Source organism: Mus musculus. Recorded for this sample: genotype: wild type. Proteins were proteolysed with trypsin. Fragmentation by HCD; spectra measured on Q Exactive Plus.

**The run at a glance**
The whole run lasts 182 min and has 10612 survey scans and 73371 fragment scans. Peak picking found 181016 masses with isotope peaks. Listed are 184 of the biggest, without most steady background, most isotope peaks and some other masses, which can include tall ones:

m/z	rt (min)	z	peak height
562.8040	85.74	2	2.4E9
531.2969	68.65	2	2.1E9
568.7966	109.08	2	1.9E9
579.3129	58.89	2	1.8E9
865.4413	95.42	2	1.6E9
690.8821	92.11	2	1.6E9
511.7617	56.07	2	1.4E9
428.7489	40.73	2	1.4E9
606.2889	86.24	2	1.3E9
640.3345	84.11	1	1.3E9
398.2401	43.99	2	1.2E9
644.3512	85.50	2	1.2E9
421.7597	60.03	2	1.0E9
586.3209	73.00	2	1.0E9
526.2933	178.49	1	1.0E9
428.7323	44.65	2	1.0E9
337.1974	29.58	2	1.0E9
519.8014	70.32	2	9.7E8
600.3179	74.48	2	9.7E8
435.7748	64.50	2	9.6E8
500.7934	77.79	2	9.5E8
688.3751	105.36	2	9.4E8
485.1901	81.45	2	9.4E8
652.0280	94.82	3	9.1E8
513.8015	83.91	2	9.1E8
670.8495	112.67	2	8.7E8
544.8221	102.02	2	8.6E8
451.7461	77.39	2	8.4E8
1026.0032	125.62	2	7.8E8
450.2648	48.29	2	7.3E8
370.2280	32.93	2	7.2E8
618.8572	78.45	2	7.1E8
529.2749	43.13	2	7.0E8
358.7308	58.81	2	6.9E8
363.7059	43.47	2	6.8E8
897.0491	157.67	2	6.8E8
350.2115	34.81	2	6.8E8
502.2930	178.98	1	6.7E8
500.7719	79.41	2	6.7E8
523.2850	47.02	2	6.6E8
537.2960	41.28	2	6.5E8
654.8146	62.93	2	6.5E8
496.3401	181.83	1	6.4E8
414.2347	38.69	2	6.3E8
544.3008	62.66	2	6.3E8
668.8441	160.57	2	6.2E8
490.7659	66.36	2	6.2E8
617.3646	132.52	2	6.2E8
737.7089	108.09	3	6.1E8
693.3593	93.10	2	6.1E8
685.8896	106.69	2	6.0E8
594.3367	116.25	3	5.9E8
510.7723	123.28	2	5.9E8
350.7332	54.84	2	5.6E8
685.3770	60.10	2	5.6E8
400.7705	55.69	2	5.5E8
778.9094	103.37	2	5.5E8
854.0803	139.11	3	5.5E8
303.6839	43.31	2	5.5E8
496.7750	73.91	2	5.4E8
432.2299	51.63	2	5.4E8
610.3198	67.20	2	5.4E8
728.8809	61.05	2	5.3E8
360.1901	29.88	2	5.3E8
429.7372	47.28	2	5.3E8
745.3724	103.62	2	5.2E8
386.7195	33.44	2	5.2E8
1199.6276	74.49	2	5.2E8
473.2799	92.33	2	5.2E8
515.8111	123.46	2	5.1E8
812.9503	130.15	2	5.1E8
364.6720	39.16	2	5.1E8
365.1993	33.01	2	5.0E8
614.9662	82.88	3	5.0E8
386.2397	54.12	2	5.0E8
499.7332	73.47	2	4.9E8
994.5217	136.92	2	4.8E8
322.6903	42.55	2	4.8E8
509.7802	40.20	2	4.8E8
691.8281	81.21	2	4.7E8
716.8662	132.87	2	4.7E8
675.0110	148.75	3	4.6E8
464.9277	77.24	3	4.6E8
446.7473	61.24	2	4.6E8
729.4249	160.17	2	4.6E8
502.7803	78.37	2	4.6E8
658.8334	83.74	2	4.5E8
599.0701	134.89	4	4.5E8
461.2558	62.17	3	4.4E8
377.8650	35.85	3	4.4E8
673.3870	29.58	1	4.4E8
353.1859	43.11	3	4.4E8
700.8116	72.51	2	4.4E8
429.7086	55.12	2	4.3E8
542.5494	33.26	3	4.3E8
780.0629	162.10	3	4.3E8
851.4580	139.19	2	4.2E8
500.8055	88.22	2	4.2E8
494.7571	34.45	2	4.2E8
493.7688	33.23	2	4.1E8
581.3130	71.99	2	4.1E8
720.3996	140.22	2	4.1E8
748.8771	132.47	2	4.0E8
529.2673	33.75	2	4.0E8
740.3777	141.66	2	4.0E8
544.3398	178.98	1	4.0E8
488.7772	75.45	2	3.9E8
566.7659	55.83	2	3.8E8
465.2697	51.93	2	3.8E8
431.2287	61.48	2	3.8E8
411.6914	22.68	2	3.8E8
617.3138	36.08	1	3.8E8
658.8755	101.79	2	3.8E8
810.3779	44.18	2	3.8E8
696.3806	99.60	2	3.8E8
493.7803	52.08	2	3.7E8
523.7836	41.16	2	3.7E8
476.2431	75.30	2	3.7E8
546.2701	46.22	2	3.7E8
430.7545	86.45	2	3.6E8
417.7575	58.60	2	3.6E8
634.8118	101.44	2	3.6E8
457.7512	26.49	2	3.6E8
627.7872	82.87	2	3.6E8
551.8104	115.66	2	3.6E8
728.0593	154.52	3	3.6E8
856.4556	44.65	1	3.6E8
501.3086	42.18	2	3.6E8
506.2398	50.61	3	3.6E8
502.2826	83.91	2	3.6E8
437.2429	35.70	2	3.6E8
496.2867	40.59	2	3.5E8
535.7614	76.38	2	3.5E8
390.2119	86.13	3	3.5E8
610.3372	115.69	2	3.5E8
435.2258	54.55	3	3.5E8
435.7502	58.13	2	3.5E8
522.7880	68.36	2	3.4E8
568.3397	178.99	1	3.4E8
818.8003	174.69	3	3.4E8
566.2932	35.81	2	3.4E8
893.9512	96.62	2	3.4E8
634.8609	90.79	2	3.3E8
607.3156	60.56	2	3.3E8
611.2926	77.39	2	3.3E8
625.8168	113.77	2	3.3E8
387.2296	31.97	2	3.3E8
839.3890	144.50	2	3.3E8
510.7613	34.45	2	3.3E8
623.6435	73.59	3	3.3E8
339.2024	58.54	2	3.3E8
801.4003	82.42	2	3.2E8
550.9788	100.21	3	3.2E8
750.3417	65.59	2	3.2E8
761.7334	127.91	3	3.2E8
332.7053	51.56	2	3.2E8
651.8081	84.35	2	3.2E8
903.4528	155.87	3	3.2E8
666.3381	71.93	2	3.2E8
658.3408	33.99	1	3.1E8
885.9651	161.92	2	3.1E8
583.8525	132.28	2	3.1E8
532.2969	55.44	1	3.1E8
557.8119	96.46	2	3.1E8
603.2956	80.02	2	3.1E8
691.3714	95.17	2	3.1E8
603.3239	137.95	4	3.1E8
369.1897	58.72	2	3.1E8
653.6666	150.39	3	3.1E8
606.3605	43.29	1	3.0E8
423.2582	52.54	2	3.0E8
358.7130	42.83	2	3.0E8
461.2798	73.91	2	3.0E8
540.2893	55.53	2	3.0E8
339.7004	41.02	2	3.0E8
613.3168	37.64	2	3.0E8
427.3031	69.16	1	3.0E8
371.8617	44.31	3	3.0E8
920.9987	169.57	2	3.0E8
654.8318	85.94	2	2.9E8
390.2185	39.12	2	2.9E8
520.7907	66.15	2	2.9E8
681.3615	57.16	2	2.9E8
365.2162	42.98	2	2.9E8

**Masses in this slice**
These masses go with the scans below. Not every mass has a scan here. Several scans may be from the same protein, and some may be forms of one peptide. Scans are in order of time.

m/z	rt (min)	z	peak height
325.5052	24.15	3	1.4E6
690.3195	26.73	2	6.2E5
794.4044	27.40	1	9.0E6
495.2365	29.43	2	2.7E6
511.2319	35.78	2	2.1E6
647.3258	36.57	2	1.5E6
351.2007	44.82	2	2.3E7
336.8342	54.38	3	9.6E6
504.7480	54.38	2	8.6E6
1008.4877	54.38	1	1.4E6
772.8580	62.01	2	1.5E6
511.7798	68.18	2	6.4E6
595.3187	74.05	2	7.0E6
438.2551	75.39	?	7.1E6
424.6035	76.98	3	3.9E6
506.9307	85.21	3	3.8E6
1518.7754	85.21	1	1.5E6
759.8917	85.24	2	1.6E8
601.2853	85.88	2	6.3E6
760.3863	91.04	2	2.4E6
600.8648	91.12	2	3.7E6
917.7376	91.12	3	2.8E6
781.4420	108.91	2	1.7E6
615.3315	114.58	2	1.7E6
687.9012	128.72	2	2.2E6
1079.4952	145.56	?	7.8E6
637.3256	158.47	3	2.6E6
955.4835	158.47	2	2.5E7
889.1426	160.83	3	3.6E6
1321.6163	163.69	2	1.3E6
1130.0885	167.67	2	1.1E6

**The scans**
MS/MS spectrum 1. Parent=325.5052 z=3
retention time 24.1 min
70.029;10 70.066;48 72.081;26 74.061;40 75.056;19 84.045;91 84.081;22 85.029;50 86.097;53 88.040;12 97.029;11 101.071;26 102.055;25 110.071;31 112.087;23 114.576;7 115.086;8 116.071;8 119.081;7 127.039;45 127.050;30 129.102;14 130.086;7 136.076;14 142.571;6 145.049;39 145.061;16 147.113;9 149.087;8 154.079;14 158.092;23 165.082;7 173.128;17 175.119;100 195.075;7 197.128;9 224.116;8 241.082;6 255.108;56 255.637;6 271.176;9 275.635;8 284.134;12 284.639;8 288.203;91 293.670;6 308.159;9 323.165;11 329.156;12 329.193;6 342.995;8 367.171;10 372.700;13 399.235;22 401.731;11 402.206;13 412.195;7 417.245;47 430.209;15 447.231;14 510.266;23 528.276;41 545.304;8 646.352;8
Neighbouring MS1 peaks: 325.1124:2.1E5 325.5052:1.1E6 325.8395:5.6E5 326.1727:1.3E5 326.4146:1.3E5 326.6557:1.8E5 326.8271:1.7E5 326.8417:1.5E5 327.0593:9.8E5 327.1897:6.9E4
Likeliest peptide: ERLESANR [90%]
From: Angiomotin-like protein 2 (Amotl2, Q8K371)
Annotation: immonium E-H2O at 84.045, immonium L/I at 86.097, a1 at 102.055, immonium R-NH3 at 112.087, y1-NH3 at 158.092, y1 at 175.119, y4(2+) at 224.116, b4-H2O(2+) at 255.637, b5(2+) at 308.159, b3 at 399.235, y4 at 447.231, b4-H2O at 510.266, b4 at 528.276

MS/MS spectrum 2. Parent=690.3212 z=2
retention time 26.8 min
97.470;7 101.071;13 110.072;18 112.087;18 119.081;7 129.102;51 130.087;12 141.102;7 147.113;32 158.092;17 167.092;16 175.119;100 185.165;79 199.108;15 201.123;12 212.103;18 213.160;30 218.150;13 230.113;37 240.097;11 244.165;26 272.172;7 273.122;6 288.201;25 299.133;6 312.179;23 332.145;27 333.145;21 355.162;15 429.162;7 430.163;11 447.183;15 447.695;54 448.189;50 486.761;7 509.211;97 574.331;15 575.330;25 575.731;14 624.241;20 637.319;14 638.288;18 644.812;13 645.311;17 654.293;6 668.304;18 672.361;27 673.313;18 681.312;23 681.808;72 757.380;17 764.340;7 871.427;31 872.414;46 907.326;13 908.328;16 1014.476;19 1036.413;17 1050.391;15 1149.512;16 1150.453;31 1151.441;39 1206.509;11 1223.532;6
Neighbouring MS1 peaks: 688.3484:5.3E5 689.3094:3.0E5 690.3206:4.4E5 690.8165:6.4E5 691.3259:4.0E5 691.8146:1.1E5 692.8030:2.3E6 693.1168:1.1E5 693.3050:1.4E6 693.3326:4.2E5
Likeliest peptide: LVTGDRNN[Deamidated]SSC[Carbamidomethyl]R [70%] / anything else [30%]
From: Gap junction alpha-1 protein (Gja1, P23242), if the peptide is right
Annotation: immonium R-NH3 at 112.087, y1-NH3 at 158.092, y1 at 175.119, a2 at 185.165, b2 at 213.160, y7(2+) at 447.695, y4 at 509.211, y10-NH3(2+) at 575.731, y5 at 624.241, precursor-H2O(2+) at 681.312, precursor-NH3(2+) at 681.808, b8 at 871.427, y10-NH3 at 1150.453

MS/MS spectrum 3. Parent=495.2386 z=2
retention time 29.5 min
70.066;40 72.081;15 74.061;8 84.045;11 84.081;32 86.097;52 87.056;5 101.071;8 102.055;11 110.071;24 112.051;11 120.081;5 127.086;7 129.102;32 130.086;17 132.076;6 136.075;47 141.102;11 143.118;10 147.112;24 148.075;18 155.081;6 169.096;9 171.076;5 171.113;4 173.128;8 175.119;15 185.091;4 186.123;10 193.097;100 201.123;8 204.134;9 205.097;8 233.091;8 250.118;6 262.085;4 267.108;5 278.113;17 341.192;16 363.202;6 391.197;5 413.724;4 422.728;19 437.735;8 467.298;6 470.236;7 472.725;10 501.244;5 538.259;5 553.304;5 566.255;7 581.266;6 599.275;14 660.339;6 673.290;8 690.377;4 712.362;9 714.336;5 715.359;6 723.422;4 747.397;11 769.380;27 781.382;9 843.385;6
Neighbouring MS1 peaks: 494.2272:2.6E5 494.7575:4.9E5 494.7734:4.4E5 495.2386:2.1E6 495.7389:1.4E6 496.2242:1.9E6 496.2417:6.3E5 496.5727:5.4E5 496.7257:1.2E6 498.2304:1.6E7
Likeliest peptide: [Carbamidomethyl]-YGIEEHGK [90%]
From: Gap junction alpha-1 protein (Gja1, P23242)
Annotation: immonium E-H2O at 84.045, immonium K-NH3 at 84.081, immonium L/I at 86.097, immonium E at 102.055, immonium H at 110.071, y1-H2O at 129.102, y1-NH3 at 130.086, immonium Y at 136.075, int GI-CO at 143.118, y1 at 147.112, int GI at 171.113, y2-H2O at 186.123, a1 at 193.097, y2 at 204.134, a2 at 250.118, int EH at 267.108, b2 at 278.113, y3 at 341.192, a3 at 363.202, b3 at 391.197, y4 at 470.236, y5-H2O at 581.266, y5 at 599.275, y6 at 712.362, y7 at 769.380

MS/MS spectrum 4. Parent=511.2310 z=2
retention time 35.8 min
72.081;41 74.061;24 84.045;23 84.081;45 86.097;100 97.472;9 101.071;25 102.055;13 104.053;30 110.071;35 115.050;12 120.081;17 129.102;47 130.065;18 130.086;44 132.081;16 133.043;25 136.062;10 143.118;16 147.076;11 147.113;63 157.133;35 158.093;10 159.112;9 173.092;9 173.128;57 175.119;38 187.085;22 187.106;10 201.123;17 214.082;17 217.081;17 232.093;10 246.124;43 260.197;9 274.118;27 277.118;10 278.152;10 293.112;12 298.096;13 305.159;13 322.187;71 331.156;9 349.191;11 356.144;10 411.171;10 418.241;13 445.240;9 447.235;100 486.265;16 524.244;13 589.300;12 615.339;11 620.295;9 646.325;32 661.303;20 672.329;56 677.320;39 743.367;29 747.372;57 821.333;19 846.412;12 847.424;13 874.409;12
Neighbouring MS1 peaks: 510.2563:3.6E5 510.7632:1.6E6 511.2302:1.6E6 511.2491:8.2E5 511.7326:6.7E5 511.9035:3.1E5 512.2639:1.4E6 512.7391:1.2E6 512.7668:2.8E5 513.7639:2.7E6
Likeliest peptide: SLC[Carbamidomethyl]HSDFR [98%]
From: Hydroxyacylglutathione hydrolase, mitochondrial (Hagh, Q99KB8)
Annotation: immonium L/I at 86.097, immonium H at 110.071, immonium F at 120.081, immonium C(cam) at 133.043, y1-NH3 at 158.093, a2 at 173.128, y1 at 175.119, b2 at 201.123, y2-NH3 at 305.159, y2 at 322.187, y5(2+) at 331.156, y6(2+) at 411.171, y4 at 524.244, y5 at 661.303, y6 at 821.333

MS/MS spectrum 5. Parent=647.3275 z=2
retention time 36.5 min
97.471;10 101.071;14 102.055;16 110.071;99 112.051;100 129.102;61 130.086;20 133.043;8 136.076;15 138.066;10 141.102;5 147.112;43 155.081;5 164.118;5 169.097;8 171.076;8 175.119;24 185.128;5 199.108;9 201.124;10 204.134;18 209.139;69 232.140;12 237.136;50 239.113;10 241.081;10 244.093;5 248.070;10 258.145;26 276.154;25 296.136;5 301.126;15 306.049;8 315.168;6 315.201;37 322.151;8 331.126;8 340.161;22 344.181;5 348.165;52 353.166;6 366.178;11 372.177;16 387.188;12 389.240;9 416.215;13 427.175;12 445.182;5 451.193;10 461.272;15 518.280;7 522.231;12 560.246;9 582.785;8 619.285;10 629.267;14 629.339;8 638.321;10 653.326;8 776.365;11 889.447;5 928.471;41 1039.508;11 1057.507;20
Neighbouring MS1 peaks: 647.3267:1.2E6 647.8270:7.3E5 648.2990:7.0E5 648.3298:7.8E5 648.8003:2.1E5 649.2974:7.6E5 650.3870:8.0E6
Likeliest peptide: HVEPGNAAIQ[Deamidated]EK [99%]
From: Hydroxyacylglutathione hydrolase, mitochondrial (Hagh, Q99KB8)
Annotation: immonium E at 102.055, immonium H at 110.071, y1-H2O at 129.102, y1-NH3 at 130.086, y1 at 147.112, int PG at 155.081, int AI at 185.128, a2 at 209.139, b2 at 237.136, y2-H2O at 258.145, y2 at 276.154, int PGNA at 340.161, b3-H2O at 348.165, b7(2+) at 353.166, b3 at 366.178, int IQ[Deamidated]E at 372.177, y3-H2O at 387.188, y8(2+) at 416.215, y4 at 518.280, precursor-H2O(2+) at 638.321, b8 at 776.365, b9 at 889.447, y9 at 928.471, y10-H2O at 1039.508, y10 at 1057.507

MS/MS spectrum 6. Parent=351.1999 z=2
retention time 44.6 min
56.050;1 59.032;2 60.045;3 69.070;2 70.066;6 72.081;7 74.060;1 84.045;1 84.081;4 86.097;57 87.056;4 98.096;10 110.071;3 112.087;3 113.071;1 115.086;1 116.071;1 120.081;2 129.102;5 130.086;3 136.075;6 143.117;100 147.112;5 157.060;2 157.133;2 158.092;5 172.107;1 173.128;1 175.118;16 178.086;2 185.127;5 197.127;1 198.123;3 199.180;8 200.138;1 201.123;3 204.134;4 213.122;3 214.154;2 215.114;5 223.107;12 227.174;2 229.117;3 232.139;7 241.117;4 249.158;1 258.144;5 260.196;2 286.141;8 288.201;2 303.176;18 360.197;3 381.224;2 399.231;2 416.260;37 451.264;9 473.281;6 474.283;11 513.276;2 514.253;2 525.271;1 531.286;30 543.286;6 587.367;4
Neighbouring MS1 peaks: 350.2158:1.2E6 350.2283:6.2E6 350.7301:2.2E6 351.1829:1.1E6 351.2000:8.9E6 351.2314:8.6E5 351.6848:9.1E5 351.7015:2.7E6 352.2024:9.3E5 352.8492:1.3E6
Likeliest peptide: ADVIAGR [50%] / DLGLAGR [5%] / anything else [45%]
Annotation (top candidate): immonium V at 72.081, immonium L/I at 86.097, immonium R-NH3 at 112.087, y1-NH3 at 158.092, y1 at 175.118, y2-NH3 at 215.114, y2 at 232.139, a3 at 258.144, b3 at 286.141, y3 at 303.176, y4 at 416.260

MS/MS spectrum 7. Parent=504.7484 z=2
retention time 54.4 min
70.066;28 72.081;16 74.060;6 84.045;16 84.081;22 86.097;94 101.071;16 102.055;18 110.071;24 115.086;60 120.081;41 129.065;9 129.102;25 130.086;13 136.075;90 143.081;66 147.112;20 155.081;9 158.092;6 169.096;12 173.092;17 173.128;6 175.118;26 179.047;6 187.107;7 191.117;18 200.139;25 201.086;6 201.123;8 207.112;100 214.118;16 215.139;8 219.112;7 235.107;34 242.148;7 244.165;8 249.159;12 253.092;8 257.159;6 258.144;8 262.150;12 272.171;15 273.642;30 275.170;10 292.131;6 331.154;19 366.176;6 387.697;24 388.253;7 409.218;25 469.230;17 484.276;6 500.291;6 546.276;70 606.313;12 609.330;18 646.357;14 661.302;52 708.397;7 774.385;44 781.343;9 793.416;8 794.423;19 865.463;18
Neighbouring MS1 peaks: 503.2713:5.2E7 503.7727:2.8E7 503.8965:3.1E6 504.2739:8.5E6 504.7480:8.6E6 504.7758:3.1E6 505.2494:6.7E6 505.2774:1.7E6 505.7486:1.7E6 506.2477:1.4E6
Likeliest peptide: AYLDHFSR [99%]
From: Inactive hydroxysteroid dehydrogenase-like protein 1 (Hsdl1, Q8BTX9)
Annotation: immonium L/I at 86.097, immonium H at 110.071, immonium F at 120.081, immonium Y at 136.075, y1-NH3 at 158.092, y1 at 175.118, a2 at 207.112, b2 at 235.107, int DH at 253.092, y2 at 262.150, y4(2+) at 273.642, y5(2+) at 331.154, int LDH at 366.176, y6(2+) at 387.697, y3 at 409.218, y7(2+) at 469.230, y4 at 546.276, y5 at 661.302, y6 at 774.385

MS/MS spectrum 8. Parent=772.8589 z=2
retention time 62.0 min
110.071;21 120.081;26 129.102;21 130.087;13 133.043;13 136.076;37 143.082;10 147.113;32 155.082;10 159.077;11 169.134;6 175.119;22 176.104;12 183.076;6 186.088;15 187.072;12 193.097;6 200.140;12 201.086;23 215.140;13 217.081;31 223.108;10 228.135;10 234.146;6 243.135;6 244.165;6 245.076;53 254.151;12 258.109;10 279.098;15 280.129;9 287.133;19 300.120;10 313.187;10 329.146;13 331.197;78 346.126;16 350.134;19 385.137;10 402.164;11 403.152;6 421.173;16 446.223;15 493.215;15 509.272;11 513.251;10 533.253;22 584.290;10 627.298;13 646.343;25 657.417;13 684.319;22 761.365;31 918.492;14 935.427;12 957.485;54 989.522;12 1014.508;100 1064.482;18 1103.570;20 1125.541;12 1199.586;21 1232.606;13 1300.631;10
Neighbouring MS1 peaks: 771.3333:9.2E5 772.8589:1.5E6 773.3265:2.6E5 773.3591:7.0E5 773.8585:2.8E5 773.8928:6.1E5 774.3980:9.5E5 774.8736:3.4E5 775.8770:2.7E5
Likeliest peptide: N[Deamidated]ETGQGPVDLSDPSK [98%]
From: BMP/retinoic acid-inducible neural-specific protein 1 (Brinp1, Q920P3)
Annotation: y1-H2O at 129.102, y1-NH3 at 130.087, y1 at 147.113, int GP at 155.082, int TG at 159.077, int GQ at 186.088, a2 at 217.081, y2 at 234.146, b2 at 245.076, int GPV at 254.151, int TGQ at 287.133, int SDP at 300.120, y3-H2O at 313.187, y3 at 331.197, b3 at 346.126, b4-H2O at 385.137, y4 at 446.223, y5 at 533.253, int PVDLSD at 627.298, y6 at 646.343, y7 at 761.365, y9 at 957.485, y10 at 1014.508, y11-NH3 at 1125.541, y12 at 1199.586, y13 at 1300.631

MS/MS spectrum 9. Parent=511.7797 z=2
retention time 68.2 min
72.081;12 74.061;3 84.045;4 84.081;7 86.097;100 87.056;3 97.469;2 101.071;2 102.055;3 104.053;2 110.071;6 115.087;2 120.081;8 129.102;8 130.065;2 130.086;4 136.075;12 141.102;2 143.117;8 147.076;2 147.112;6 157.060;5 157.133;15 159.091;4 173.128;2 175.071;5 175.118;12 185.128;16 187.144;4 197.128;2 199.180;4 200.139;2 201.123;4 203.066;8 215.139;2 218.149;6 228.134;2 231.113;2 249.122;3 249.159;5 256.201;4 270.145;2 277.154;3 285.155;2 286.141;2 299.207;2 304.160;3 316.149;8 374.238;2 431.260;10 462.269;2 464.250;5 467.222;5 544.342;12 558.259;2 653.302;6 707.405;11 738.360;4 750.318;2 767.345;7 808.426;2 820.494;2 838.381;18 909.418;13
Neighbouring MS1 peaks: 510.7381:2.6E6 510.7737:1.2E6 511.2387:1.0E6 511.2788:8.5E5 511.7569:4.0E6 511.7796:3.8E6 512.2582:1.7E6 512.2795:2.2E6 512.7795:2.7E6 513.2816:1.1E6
Likeliest peptide: SDLYIGGVAK [99%]
From: Neurexin-1 (Nrxn1, Q9CS84)
Annotation: immonium V at 72.081, immonium K-NH3 at 84.081, immonium L/I at 86.097, y1-H2O at 129.102, y1-NH3 at 130.086, immonium Y at 136.075, y1 at 147.112, a2 at 175.071, y2-H2O at 200.139, y2-NH3 at 201.123, b2 at 203.066, y2 at 218.149, int IGG at 228.134, int LY-CO at 249.159, int LY at 277.154, int GGVA at 285.155, y3-H2O at 299.207, b3 at 316.149, y4 at 374.238, y5 at 431.260, y6 at 544.342, y7 at 707.405, y8 at 820.494

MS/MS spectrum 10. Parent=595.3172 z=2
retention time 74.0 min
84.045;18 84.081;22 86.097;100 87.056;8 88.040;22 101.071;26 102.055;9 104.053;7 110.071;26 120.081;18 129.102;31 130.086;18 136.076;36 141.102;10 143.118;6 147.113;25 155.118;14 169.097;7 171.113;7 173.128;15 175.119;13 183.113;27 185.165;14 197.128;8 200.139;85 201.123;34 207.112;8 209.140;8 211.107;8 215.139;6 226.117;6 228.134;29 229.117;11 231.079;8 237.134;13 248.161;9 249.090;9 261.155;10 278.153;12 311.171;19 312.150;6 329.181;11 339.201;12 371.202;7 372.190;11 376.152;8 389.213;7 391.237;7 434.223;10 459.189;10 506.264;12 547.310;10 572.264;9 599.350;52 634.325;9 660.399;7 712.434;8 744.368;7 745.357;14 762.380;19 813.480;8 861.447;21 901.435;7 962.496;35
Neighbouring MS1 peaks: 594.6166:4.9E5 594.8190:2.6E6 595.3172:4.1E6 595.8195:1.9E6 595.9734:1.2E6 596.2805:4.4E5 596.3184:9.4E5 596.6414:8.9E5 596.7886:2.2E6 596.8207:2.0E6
Likeliest peptide: NLTVQQDIMK [99%]
From: Hydroxyacylglutathione hydrolase, mitochondrial (Hagh, Q99KB8)
Annotation: immonium Q-NH3 at 84.045, immonium K-NH3 at 84.081, immonium L/I at 86.097, a1 at 87.056, immonium D at 88.040, immonium Q at 101.071, immonium M at 104.053, y1-H2O at 129.102, y1-NH3 at 130.086, y1 at 147.113, int TV-CO at 173.128, int TV-H2O at 183.113, int LT-H2O at 197.128, a2 at 200.139, int TV at 201.123, b2-NH3 at 211.107, int LT at 215.139, b2 at 228.134, int DI at 229.117, y2 at 278.153, b3-H2O at 311.171, b3 at 329.181, y3 at 391.237, y4 at 506.264, y5 at 634.325, y6-H2O at 744.368, y6-NH3 at 745.357, y6 at 762.380, y7 at 861.447, y8 at 962.496

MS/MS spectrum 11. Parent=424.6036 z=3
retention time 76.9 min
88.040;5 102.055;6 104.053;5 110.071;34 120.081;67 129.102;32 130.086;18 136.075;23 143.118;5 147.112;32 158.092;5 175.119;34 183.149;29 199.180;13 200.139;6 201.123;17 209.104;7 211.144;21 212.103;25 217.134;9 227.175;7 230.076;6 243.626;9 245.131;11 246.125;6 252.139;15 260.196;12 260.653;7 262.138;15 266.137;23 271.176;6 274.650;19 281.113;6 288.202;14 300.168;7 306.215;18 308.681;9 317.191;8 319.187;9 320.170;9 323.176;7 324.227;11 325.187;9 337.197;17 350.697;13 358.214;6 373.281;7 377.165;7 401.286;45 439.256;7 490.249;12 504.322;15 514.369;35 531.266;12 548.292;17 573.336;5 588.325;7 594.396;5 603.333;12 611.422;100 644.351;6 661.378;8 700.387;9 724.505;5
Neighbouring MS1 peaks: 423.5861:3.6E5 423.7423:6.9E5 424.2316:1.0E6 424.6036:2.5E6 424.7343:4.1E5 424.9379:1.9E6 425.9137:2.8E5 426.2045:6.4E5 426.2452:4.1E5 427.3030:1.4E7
Likeliest peptide: KAHPNLPILIR [99%]
From: NADH dehydrogenase [ubiquinone] 1 alpha subcomplex subunit 2 (Ndufa2, Q9CQ75)
Annotation: immonium H at 110.071, y1-NH3 at 158.092, y1 at 175.119, int LP-CO at 183.149, int IL-CO at 199.180, b2 at 200.139, int AH at 209.104, int LP at 211.144, int PN at 212.103, int IL at 227.175, b5-NH3(2+) at 266.137, y2-NH3 at 271.176, b5(2+) at 274.650, y2 at 288.202, y5(2+) at 306.215, b3-H2O at 319.187, b3-NH3 at 320.170, int LPI at 324.227, int PNL at 325.187, b3 at 337.197, y3 at 401.286, y4 at 514.369, b5-NH3 at 531.266, b5 at 548.292, y5-NH3 at 594.396, y5 at 611.422, b6-NH3 at 644.351, b6 at 661.378, y6 at 724.505

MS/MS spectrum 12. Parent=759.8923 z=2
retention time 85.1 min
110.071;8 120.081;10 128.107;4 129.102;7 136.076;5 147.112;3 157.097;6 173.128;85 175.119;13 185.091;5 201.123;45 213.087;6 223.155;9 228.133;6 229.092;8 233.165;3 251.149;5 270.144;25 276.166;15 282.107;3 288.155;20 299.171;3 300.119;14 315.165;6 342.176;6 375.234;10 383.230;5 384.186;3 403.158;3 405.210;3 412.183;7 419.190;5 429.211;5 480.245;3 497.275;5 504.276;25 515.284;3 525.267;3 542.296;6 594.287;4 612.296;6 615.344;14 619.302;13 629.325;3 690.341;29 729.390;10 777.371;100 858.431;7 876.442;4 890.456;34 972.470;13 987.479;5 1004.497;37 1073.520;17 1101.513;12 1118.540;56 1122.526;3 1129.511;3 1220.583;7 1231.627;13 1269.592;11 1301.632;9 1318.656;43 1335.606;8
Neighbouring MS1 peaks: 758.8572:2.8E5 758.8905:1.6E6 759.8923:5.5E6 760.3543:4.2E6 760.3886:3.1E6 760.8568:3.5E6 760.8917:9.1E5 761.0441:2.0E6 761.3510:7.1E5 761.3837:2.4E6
Likeliest peptide: TVSLNNLSADEVTR [99%]
From: NADH dehydrogenase [ubiquinone] 1 alpha subcomplex subunit 2 (Ndufa2, Q9CQ75)
Annotation: a2 at 173.128, y1 at 175.119, b2 at 201.123, int LN at 228.133, int NN at 229.092, b3-H2O at 270.144, y2 at 276.166, b3 at 288.155, int SLN at 315.165, int LNN at 342.176, y3 at 375.234, b4-H2O at 383.230, int SLNN at 429.211, b5-H2O at 497.275, y4 at 504.276, b5 at 515.284, b6-NH3 at 612.296, y5 at 619.302, b6 at 629.325, y6 at 690.341, y7 at 777.371, y8 at 890.456, y9-NH3 at 987.479, y9 at 1004.497, y10-NH3 at 1101.513, y10 at 1118.540, y11 at 1231.627, y12-NH3 at 1301.632, y12 at 1318.656
Likely also present: SPDFTNENPLETR/2 at m/z 760.36, with b2 at 185.091, b3 at 300.119, y3 at 405.210, y5 at 615.344, y6 at 729.390, y7 at 858.431, y8 at 972.470, y9 at 1073.520, y10 at 1220.583, y11 at 1335.606

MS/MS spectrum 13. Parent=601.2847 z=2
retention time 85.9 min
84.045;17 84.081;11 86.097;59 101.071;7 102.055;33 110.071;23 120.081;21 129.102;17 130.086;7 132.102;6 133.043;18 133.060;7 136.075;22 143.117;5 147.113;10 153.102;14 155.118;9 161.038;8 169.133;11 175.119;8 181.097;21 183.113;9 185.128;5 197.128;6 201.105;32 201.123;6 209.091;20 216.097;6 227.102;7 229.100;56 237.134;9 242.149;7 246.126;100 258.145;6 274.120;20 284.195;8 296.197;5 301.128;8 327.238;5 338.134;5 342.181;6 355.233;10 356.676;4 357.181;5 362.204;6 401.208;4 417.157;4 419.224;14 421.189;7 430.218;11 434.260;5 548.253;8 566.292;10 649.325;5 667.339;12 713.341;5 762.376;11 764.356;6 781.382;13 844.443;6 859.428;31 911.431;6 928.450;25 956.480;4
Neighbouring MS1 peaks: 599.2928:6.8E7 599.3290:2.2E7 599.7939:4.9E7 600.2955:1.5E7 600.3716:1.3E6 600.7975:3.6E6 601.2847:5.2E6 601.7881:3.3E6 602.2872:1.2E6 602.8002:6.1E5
Likeliest peptide: C[Carbamidomethyl]LFNTFGSQK [99%]
From: OX-2 membrane glycoprotein (Cd200, O54901)
Annotation: immonium Q-NH3 at 84.045, immonium K-NH3 at 84.081, immonium L/I at 86.097, immonium Q at 101.071, immonium F at 120.081, y1-H2O at 129.102, y1-NH3 at 130.086, a1 at 133.043, y1 at 147.113, a2 at 246.126, y2-NH3 at 258.145, b2 at 274.120, y3 at 362.204, y4 at 419.224, b3 at 421.189, y5 at 566.292, y6-H2O at 649.325, y6 at 667.339, y7-NH3 at 764.356, y7 at 781.382, y8-NH3 at 911.431, y8 at 928.450

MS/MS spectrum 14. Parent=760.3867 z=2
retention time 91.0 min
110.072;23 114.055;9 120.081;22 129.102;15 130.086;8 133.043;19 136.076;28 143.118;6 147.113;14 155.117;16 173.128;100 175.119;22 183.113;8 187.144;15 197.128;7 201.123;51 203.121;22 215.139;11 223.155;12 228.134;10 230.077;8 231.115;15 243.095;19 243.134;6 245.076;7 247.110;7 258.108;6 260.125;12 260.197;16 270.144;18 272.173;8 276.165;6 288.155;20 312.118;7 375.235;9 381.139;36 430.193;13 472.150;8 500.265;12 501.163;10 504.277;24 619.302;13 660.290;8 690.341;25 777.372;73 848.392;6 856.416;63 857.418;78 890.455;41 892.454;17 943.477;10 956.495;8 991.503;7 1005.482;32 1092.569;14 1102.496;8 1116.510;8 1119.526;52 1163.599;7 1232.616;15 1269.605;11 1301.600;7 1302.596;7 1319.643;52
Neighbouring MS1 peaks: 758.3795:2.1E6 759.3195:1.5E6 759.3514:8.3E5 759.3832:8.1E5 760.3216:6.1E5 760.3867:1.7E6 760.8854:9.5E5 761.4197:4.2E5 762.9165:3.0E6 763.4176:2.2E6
Against scan 12, this peptide measures about 0.99 Da heavier. The peaks in common include that scan's y1, y2, y3, y4, y5, y6, y7 and y8. Moved by the same mass: that scan's y9 to 1005.482, y10 to 1119.526, y11 to 1232.616, y12 to 1319.643.
Likeliest peptide: TVSLNN[Deamidated]LSADEVTR [98%]
From: NADH dehydrogenase [ubiquinone] 1 alpha subcomplex subunit 2 (Ndufa2, Q9CQ75)
Annotation: a2 at 173.128, y1 at 175.119, b2-H2O at 183.113, b2 at 201.123, int LN at 228.134, int NN[Deamidated] at 230.077, int DE at 245.076, b3-H2O at 270.144, y2 at 276.165, b3 at 288.155, y3 at 375.235, int SLNN[Deamidated] at 430.193, y4 at 504.277, y5 at 619.302, y6 at 690.341, y7 at 777.372, y8 at 890.455, y9 at 1005.482, y10-NH3 at 1102.496, y10 at 1119.526, y11 at 1232.616, y12 at 1319.643

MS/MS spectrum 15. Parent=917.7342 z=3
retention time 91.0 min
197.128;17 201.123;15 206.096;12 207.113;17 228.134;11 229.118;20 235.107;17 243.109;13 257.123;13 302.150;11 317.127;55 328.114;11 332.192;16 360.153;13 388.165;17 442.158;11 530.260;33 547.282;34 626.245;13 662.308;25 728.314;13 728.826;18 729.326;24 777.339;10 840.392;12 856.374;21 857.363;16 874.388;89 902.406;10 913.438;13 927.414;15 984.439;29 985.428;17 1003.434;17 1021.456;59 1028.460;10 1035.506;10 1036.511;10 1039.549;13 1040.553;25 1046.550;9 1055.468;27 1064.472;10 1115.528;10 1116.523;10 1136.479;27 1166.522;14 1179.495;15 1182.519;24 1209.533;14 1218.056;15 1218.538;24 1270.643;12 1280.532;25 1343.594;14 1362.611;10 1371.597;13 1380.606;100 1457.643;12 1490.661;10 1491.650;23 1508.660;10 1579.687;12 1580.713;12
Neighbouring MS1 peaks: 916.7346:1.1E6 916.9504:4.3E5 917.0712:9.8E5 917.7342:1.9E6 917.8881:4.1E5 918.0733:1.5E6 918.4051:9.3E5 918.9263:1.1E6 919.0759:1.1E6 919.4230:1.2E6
Likeliest peptide: MGQAGSTISN[Deamidated]SHAQPFDFPDDSQNAK [95%]
From: Gap junction alpha-1 protein (Gja1, P23242)
Annotation: y2-NH3 at 201.123, int QN at 243.109, int GQA at 257.123, b3 at 317.127, int PDD at 328.114, y3 at 332.192, int PFD at 360.153, b4 at 388.165, y5-NH3 at 530.260, y5 at 547.282, y6 at 662.308, b8-NH3 at 729.326, y7 at 777.339, y8-H2O at 856.374, y8-NH3 at 857.363, y8 at 874.388, y16(2+) at 902.406, y18(2+) at 1003.434, y9 at 1021.456, y10 at 1136.479, y22(2+) at 1182.519, y23-NH3(2+) at 1209.533, a14 at 1343.594, b14 at 1371.597, y12 at 1380.606, y13-H2O at 1490.661, y13-NH3 at 1491.650, y13 at 1508.660, y14 at 1579.687

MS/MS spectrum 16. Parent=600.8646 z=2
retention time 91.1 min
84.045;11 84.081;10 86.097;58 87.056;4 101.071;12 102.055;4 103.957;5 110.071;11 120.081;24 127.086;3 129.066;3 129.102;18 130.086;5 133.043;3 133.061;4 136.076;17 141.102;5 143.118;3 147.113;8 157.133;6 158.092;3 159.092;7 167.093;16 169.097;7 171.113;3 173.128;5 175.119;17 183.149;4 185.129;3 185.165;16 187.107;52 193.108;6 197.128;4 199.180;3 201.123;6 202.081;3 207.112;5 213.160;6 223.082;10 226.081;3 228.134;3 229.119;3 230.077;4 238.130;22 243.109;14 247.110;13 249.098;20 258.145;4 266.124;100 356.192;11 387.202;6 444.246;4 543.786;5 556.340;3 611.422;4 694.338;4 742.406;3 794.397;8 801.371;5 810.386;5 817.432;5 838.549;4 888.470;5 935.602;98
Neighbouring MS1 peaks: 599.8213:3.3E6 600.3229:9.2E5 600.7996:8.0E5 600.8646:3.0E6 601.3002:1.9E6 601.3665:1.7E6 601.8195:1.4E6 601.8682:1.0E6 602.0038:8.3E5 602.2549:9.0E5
Compared with scan 11, the neutral mass is about 71.07 Da lighter. The peaks in common include that scan's y1 and y5. Moved by the same mass: that scan's b3 to 266.124 (b2 here).
Likeliest peptide: AH[Carbamidomethyl]PNLPILIR [65%] / [Carbamidomethyl]-AHPNLPILIR [20%] / anything else [15%]
From: NADH dehydrogenase [ubiquinone] 1 alpha subcomplex subunit 2 (Ndufa2, Q9CQ75)
Annotation (top candidate): immonium L/I at 86.097, immonium N at 87.056, immonium H at 110.071, y1-NH3 at 158.092, y1 at 175.119, int NL at 228.134, a2 at 238.130, b2 at 266.124, y5 at 611.422, y7 at 838.549, y8 at 935.602

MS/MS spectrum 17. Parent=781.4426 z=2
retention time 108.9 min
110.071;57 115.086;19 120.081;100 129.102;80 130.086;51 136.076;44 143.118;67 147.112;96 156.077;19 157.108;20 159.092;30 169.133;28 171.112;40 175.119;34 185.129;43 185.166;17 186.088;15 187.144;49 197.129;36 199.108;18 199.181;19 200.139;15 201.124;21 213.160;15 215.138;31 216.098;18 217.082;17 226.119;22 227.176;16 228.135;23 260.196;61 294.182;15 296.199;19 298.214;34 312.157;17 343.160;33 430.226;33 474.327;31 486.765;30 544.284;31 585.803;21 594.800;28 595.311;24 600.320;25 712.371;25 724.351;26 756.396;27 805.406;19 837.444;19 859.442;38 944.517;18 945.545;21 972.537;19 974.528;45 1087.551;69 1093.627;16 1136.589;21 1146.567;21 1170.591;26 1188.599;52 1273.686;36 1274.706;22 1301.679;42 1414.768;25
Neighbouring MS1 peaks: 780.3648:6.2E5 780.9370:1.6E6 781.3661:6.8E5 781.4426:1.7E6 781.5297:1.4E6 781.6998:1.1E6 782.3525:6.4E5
Likeliest peptide: RPTTQQFIDTIIK via the M+1 peak [99%]
From: BMP/retinoic acid-inducible neural-specific protein 1 (Brinp1, Q920P3)
Annotation: immonium F at 120.081, y1-H2O at 129.102, y1-NH3 at 130.086, y1 at 147.112, y2 at 260.196, b7(2+) at 430.226, y4 at 474.327, b8(2+) at 486.765, b9(2+) at 544.284, b10-H2O(2+) at 585.803, b10(2+) at 594.800, b6 at 712.371, b7 at 859.442, b9 at 1087.551, b10-H2O at 1170.591, b10 at 1188.599, a11 at 1273.686, b11 at 1301.679, b12 at 1414.768

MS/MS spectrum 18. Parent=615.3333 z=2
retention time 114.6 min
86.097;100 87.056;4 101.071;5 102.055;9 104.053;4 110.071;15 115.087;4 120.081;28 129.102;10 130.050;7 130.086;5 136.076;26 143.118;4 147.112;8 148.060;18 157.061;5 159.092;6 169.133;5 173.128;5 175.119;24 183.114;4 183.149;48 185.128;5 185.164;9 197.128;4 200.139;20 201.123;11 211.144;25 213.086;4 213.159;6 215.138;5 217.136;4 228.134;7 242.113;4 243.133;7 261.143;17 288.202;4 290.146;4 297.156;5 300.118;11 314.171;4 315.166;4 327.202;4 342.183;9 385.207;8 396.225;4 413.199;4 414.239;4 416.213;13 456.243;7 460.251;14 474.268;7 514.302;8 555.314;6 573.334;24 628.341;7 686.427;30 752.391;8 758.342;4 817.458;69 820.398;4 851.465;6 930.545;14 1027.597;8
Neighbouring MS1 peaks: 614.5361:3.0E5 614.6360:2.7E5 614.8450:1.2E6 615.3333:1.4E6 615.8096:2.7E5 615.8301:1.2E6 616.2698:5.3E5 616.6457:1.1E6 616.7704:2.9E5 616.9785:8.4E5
Likeliest peptide: SDPIMLLRER [90%]
From: Pyruvate dehydrogenase E1 component subunit alpha, testis-specific form, mitochondrial (Pdha2, P35487)
Annotation: immonium L/I at 86.097, immonium E at 102.055, immonium M at 104.053, y1 at 175.119, b3 at 300.118, int PIM at 342.183, a4 at 385.207, b4 at 413.199, y3 at 460.251, y8(2+) at 514.302, y4 at 573.334, y5 at 686.427, b7-H2O at 752.391, y6 at 817.458, y7 at 930.545, y8 at 1027.597

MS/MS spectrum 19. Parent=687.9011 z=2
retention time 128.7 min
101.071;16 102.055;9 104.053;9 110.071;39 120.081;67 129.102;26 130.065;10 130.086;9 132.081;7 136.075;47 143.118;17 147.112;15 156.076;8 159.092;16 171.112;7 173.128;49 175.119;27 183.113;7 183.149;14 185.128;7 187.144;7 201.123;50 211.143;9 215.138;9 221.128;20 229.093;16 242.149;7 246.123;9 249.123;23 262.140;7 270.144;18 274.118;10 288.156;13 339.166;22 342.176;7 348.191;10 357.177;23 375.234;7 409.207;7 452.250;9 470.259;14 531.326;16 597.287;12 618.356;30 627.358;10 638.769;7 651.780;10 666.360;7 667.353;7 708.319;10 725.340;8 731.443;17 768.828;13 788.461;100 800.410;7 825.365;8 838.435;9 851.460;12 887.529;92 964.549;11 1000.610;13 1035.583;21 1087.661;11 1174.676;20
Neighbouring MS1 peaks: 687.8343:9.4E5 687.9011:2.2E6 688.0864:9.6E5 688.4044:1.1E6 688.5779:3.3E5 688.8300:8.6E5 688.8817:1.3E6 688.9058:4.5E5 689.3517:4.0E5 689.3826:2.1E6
Likeliest peptide: SLSSIVGLSGVSLR [99%]
From: Voltage-gated potassium channel KCNC3 (Kcnc3, Q63959)
Annotation: int GL-CO at 143.118, int GL at 171.112, a2 at 173.128, y1 at 175.119, b2-H2O at 183.113, b2 at 201.123, b3-H2O at 270.144, b3 at 288.156, b4-H2O at 357.177, y3 at 375.234, b5-H2O at 470.259, y5 at 531.326, y6 at 618.356, y7 at 731.443, y8 at 788.461, y9 at 887.529, y10 at 1000.610, y12 at 1174.676
Likely also present: IPPDC[Carbamidomethyl]TTELNHHAYLFLQSTFDK/4 at m/z 687.59, with y1 at 147.112, b2 at 211.143, y2 at 262.140, y3 at 409.207, y5 at 597.287, y6 at 725.340, y7 at 838.435

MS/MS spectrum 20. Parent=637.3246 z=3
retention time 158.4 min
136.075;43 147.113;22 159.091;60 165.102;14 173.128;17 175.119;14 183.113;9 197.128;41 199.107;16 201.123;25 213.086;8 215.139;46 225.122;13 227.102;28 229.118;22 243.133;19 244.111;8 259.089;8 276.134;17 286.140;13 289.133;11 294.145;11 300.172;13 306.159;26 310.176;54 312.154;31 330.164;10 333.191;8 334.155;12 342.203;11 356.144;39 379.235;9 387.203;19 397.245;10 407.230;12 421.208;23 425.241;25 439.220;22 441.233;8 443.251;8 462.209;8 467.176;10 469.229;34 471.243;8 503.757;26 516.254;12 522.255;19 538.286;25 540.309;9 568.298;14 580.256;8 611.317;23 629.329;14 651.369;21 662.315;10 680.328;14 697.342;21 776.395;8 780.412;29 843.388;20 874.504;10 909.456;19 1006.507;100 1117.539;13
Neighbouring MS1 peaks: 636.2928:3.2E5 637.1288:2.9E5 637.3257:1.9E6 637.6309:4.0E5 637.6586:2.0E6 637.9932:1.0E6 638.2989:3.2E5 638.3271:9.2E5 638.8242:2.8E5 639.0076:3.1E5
Likeliest peptide: EISLWFQPEELVEYK [99%]
From: Nucleoside diphosphate kinase A (Nme1, P15532)
Annotation: immonium Y at 136.075, y1 at 147.113, immonium W at 159.091, int IS-CO at 173.128, int IS-H2O at 183.113, int PE-CO at 199.107, int IS at 201.123, a2 at 215.139, b2-H2O at 225.122, int PE at 227.102, int VE at 229.118, b2 at 243.133, int FQ at 276.134, int LW at 300.172, int WF-CO at 306.159, y2 at 310.176, b3-H2O at 312.154, b3 at 330.164, int WF at 334.155, int ELV at 342.203, int PEE at 356.144, int SLW at 387.203, y3-H2O at 421.208, b4-H2O at 425.241, y3 at 439.220, b4 at 443.251, int WFQ at 462.209, int PEEL at 469.229, int EELV at 471.243, y8(2+) at 503.757, y4 at 538.286, int PEELV at 568.298, b5-H2O at 611.317, b5 at 629.329, y5 at 651.369, int PEELVE at 697.342, b6 at 776.395, y6 at 780.412, y7 at 909.456, y8 at 1006.507, y9-NH3 at 1117.539

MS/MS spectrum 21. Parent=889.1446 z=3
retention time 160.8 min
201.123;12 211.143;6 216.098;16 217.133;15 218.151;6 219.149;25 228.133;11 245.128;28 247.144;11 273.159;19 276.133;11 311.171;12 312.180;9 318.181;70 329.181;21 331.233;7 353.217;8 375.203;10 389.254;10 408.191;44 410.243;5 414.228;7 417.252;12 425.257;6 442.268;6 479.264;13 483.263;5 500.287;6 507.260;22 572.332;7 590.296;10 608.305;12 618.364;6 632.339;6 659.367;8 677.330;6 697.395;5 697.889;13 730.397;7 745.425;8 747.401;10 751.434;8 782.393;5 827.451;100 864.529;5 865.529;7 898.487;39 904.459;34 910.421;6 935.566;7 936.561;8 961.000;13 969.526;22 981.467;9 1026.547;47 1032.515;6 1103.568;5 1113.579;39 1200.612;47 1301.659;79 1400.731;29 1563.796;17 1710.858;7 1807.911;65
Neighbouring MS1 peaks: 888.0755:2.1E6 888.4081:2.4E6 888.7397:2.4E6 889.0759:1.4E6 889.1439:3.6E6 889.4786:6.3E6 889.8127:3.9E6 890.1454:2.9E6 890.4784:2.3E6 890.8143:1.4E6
Likeliest peptide: GIFVQSLIPFYVTSSGAAPASFLHR [99%]
From: Inactive hydroxysteroid dehydrogenase-like protein 1 (Hsdl1, Q8BTX9)
Annotation: int SL at 201.123, int IP at 211.143, int QS at 216.098, int PF-CO at 217.133, int FV-CO at 219.149, int VQ at 228.133, int PF at 245.128, int FV at 247.144, int AAPA at 311.171, y2 at 312.180, b3 at 318.181, int QSL at 329.181, int FVQ at 375.203, a4 at 389.254, int PFY at 408.191, y7(2+) at 414.228, b4 at 417.252, y3 at 425.257, int QSLI at 442.268, int PFYV at 507.260, y4 at 572.332, int PFYVT at 608.305, b6 at 632.339, y5 at 659.367, y6 at 730.397, b7 at 745.425, y15(2+) at 782.393, y7 at 827.451, y8 at 898.487, y17(2+) at 904.459, y18(2+) at 961.000, y9 at 969.526, y10 at 1026.547, y11 at 1113.579, y12 at 1200.612, y13 at 1301.659, y14 at 1400.731, y15 at 1563.796, y16 at 1710.858, y17 at 1807.911

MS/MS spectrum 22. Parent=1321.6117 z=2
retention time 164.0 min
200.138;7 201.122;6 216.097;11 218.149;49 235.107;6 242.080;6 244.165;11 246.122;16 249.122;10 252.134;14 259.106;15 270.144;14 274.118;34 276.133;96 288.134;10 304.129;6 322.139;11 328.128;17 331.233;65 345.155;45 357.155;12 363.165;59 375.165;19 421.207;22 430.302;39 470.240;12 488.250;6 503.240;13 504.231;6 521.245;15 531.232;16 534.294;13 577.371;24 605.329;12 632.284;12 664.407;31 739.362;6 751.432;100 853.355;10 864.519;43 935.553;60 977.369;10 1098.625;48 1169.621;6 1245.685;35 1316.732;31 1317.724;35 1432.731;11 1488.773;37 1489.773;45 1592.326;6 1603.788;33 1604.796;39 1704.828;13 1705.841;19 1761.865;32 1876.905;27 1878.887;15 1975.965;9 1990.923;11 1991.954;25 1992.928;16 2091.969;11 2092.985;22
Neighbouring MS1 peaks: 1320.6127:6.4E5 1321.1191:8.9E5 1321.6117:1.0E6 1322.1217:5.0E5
Likeliest peptide: no peptide assigned

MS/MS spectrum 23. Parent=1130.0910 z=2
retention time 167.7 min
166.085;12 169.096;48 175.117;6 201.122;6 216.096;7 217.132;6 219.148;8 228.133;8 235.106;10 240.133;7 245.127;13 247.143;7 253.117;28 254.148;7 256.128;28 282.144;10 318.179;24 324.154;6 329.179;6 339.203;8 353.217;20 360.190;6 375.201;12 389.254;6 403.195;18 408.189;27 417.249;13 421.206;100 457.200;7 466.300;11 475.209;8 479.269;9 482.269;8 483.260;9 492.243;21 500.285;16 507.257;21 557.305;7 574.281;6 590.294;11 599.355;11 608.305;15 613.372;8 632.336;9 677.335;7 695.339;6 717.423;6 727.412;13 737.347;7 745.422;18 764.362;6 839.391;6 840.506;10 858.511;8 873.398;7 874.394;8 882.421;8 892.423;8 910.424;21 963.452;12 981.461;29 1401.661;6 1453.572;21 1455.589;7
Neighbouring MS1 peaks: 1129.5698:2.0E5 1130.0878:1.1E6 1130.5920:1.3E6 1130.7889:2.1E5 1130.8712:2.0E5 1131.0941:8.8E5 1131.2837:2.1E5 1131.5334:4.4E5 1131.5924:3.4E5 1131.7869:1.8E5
Against scan 21, the neutral mass is about 406.24 Da lighter. Shared peaks include that scan's b3, b4, b6 and b7. Shifted by that mass: that scan's y4 to 166.085 (y1 here), y5 to 253.117 (y2 here), y6 to 324.154 (y3 here), y7 to 421.206 (y4 here), y8 to 492.243 (y5 here).
Likeliest peptide: GIFVQSLIPFYVTSSGAAPASF [90%]
From: Inactive hydroxysteroid dehydrogenase-like protein 1 (Hsdl1, Q8BTX9)
Annotation: y1 at 166.085, int SGA at 216.096, y2-H2O at 235.106, int AAP at 240.133, y2 at 253.117, int PAS at 256.128, b3 at 318.179, y3 at 324.154, int QSL at 329.179, int FVQ at 375.201, a4 at 389.254, y4-H2O at 403.195, int PFY at 408.189, b4 at 417.249, y4 at 421.206, y5 at 492.243, int PFYV at 507.257, int PFYVT at 608.305, b6 at 632.336, int PFYVTS at 695.339, a7 at 717.423, b7-H2O at 727.412, b7 at 745.422, b8 at 858.511, y14 at 1401.661

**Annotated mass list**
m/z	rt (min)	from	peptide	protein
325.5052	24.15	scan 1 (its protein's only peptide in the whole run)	ERLESANR	Amotl2 (rests on one peptide)
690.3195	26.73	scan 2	LVTGDRNN[Deamidated]SSC[Carbamidomethyl]R (uncertain)	Gja1, if the peptide is right
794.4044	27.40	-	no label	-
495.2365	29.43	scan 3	[Carbamidomethyl]-YGIEEHGK	Gja1
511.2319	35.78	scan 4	SLC[Carbamidomethyl]HSDFR	Hagh
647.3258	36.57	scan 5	HVEPGNAAIQ[Deamidated]EK	Hagh
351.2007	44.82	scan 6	ADVIAGR (uncertain)	-
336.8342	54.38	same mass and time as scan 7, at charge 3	AYLDHFSR	Hsdl1
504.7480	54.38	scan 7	AYLDHFSR	Hsdl1
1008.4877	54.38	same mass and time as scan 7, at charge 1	AYLDHFSR	Hsdl1
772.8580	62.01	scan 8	N[Deamidated]ETGQGPVDLSDPSK	Brinp1
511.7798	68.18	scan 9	SDLYIGGVAK	Nrxn1
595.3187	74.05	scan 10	NLTVQQDIMK	Hagh
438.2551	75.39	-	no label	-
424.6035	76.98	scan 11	KAHPNLPILIR	Ndufa2
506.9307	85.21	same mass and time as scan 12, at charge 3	TVSLNNLSADEVTR	Ndufa2
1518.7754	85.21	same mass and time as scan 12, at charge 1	TVSLNNLSADEVTR	Ndufa2
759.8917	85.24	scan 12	TVSLNNLSADEVTR	Ndufa2
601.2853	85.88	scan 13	C[Carbamidomethyl]LFNTFGSQK	Cd200
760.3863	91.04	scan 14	TVSLNN[Deamidated]LSADEVTR	Ndufa2
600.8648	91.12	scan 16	AH[Carbamidomethyl]PNLPILIR (site uncertain)	Ndufa2
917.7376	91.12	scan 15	MGQAGSTISN[Deamidated]SHAQPFDFPDDSQNAK	Gja1
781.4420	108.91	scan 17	RPTTQQFIDTIIK via the M+1 peak	Brinp1
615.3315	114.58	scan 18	SDPIMLLRER	Pdha2
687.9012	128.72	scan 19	SLSSIVGLSGVSLR	Kcnc3
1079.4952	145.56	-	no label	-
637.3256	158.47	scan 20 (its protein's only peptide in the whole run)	EISLWFQPEELVEYK	Nme1 (rests on one peptide)
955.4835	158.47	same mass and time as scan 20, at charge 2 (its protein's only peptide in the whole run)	EISLWFQPEELVEYK	Nme1 (rests on one peptide)
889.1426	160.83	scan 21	GIFVQSLIPFYVTSSGAAPASFLHR	Hsdl1
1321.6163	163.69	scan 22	no label	-
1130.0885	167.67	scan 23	GIFVQSLIPFYVTSSGAAPASF	Hsdl1

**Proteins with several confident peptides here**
- Scans 3 and 15: 2 peptides of Gap junction alpha-1 protein (Gja1, P23242). These scans cover residues 137-144 and 320-345 of its 382 residues. Scan 2 may belong here too.
- Scans 4, 5 and 10: 3 peptides of Hydroxyacylglutathione hydrolase, mitochondrial (Hagh, Q99KB8). These scans cover residues 33-40, 42-51 and 234-245 of its 309 residues.
- Scans 7, 21 and 23: 3 peptides of Inactive hydroxysteroid dehydrogenase-like protein 1 (Hsdl1, Q8BTX9). These scans cover residues 223-230 and 240-264 of its 330 residues.
- Scans 8 and 17: 2 peptides of BMP/retinoic acid-inducible neural-specific protein 1 (Brinp1, Q920P3). These scans cover residues 111-123 and 630-644 of its 760 residues.
- Scans 11, 12, 14 and 16: 3 peptides of NADH dehydrogenase [ubiquinone] 1 alpha subcomplex subunit 2 (Ndufa2, Q9CQ75). These scans cover residues 46-56 and 76-89 of its 99 residues.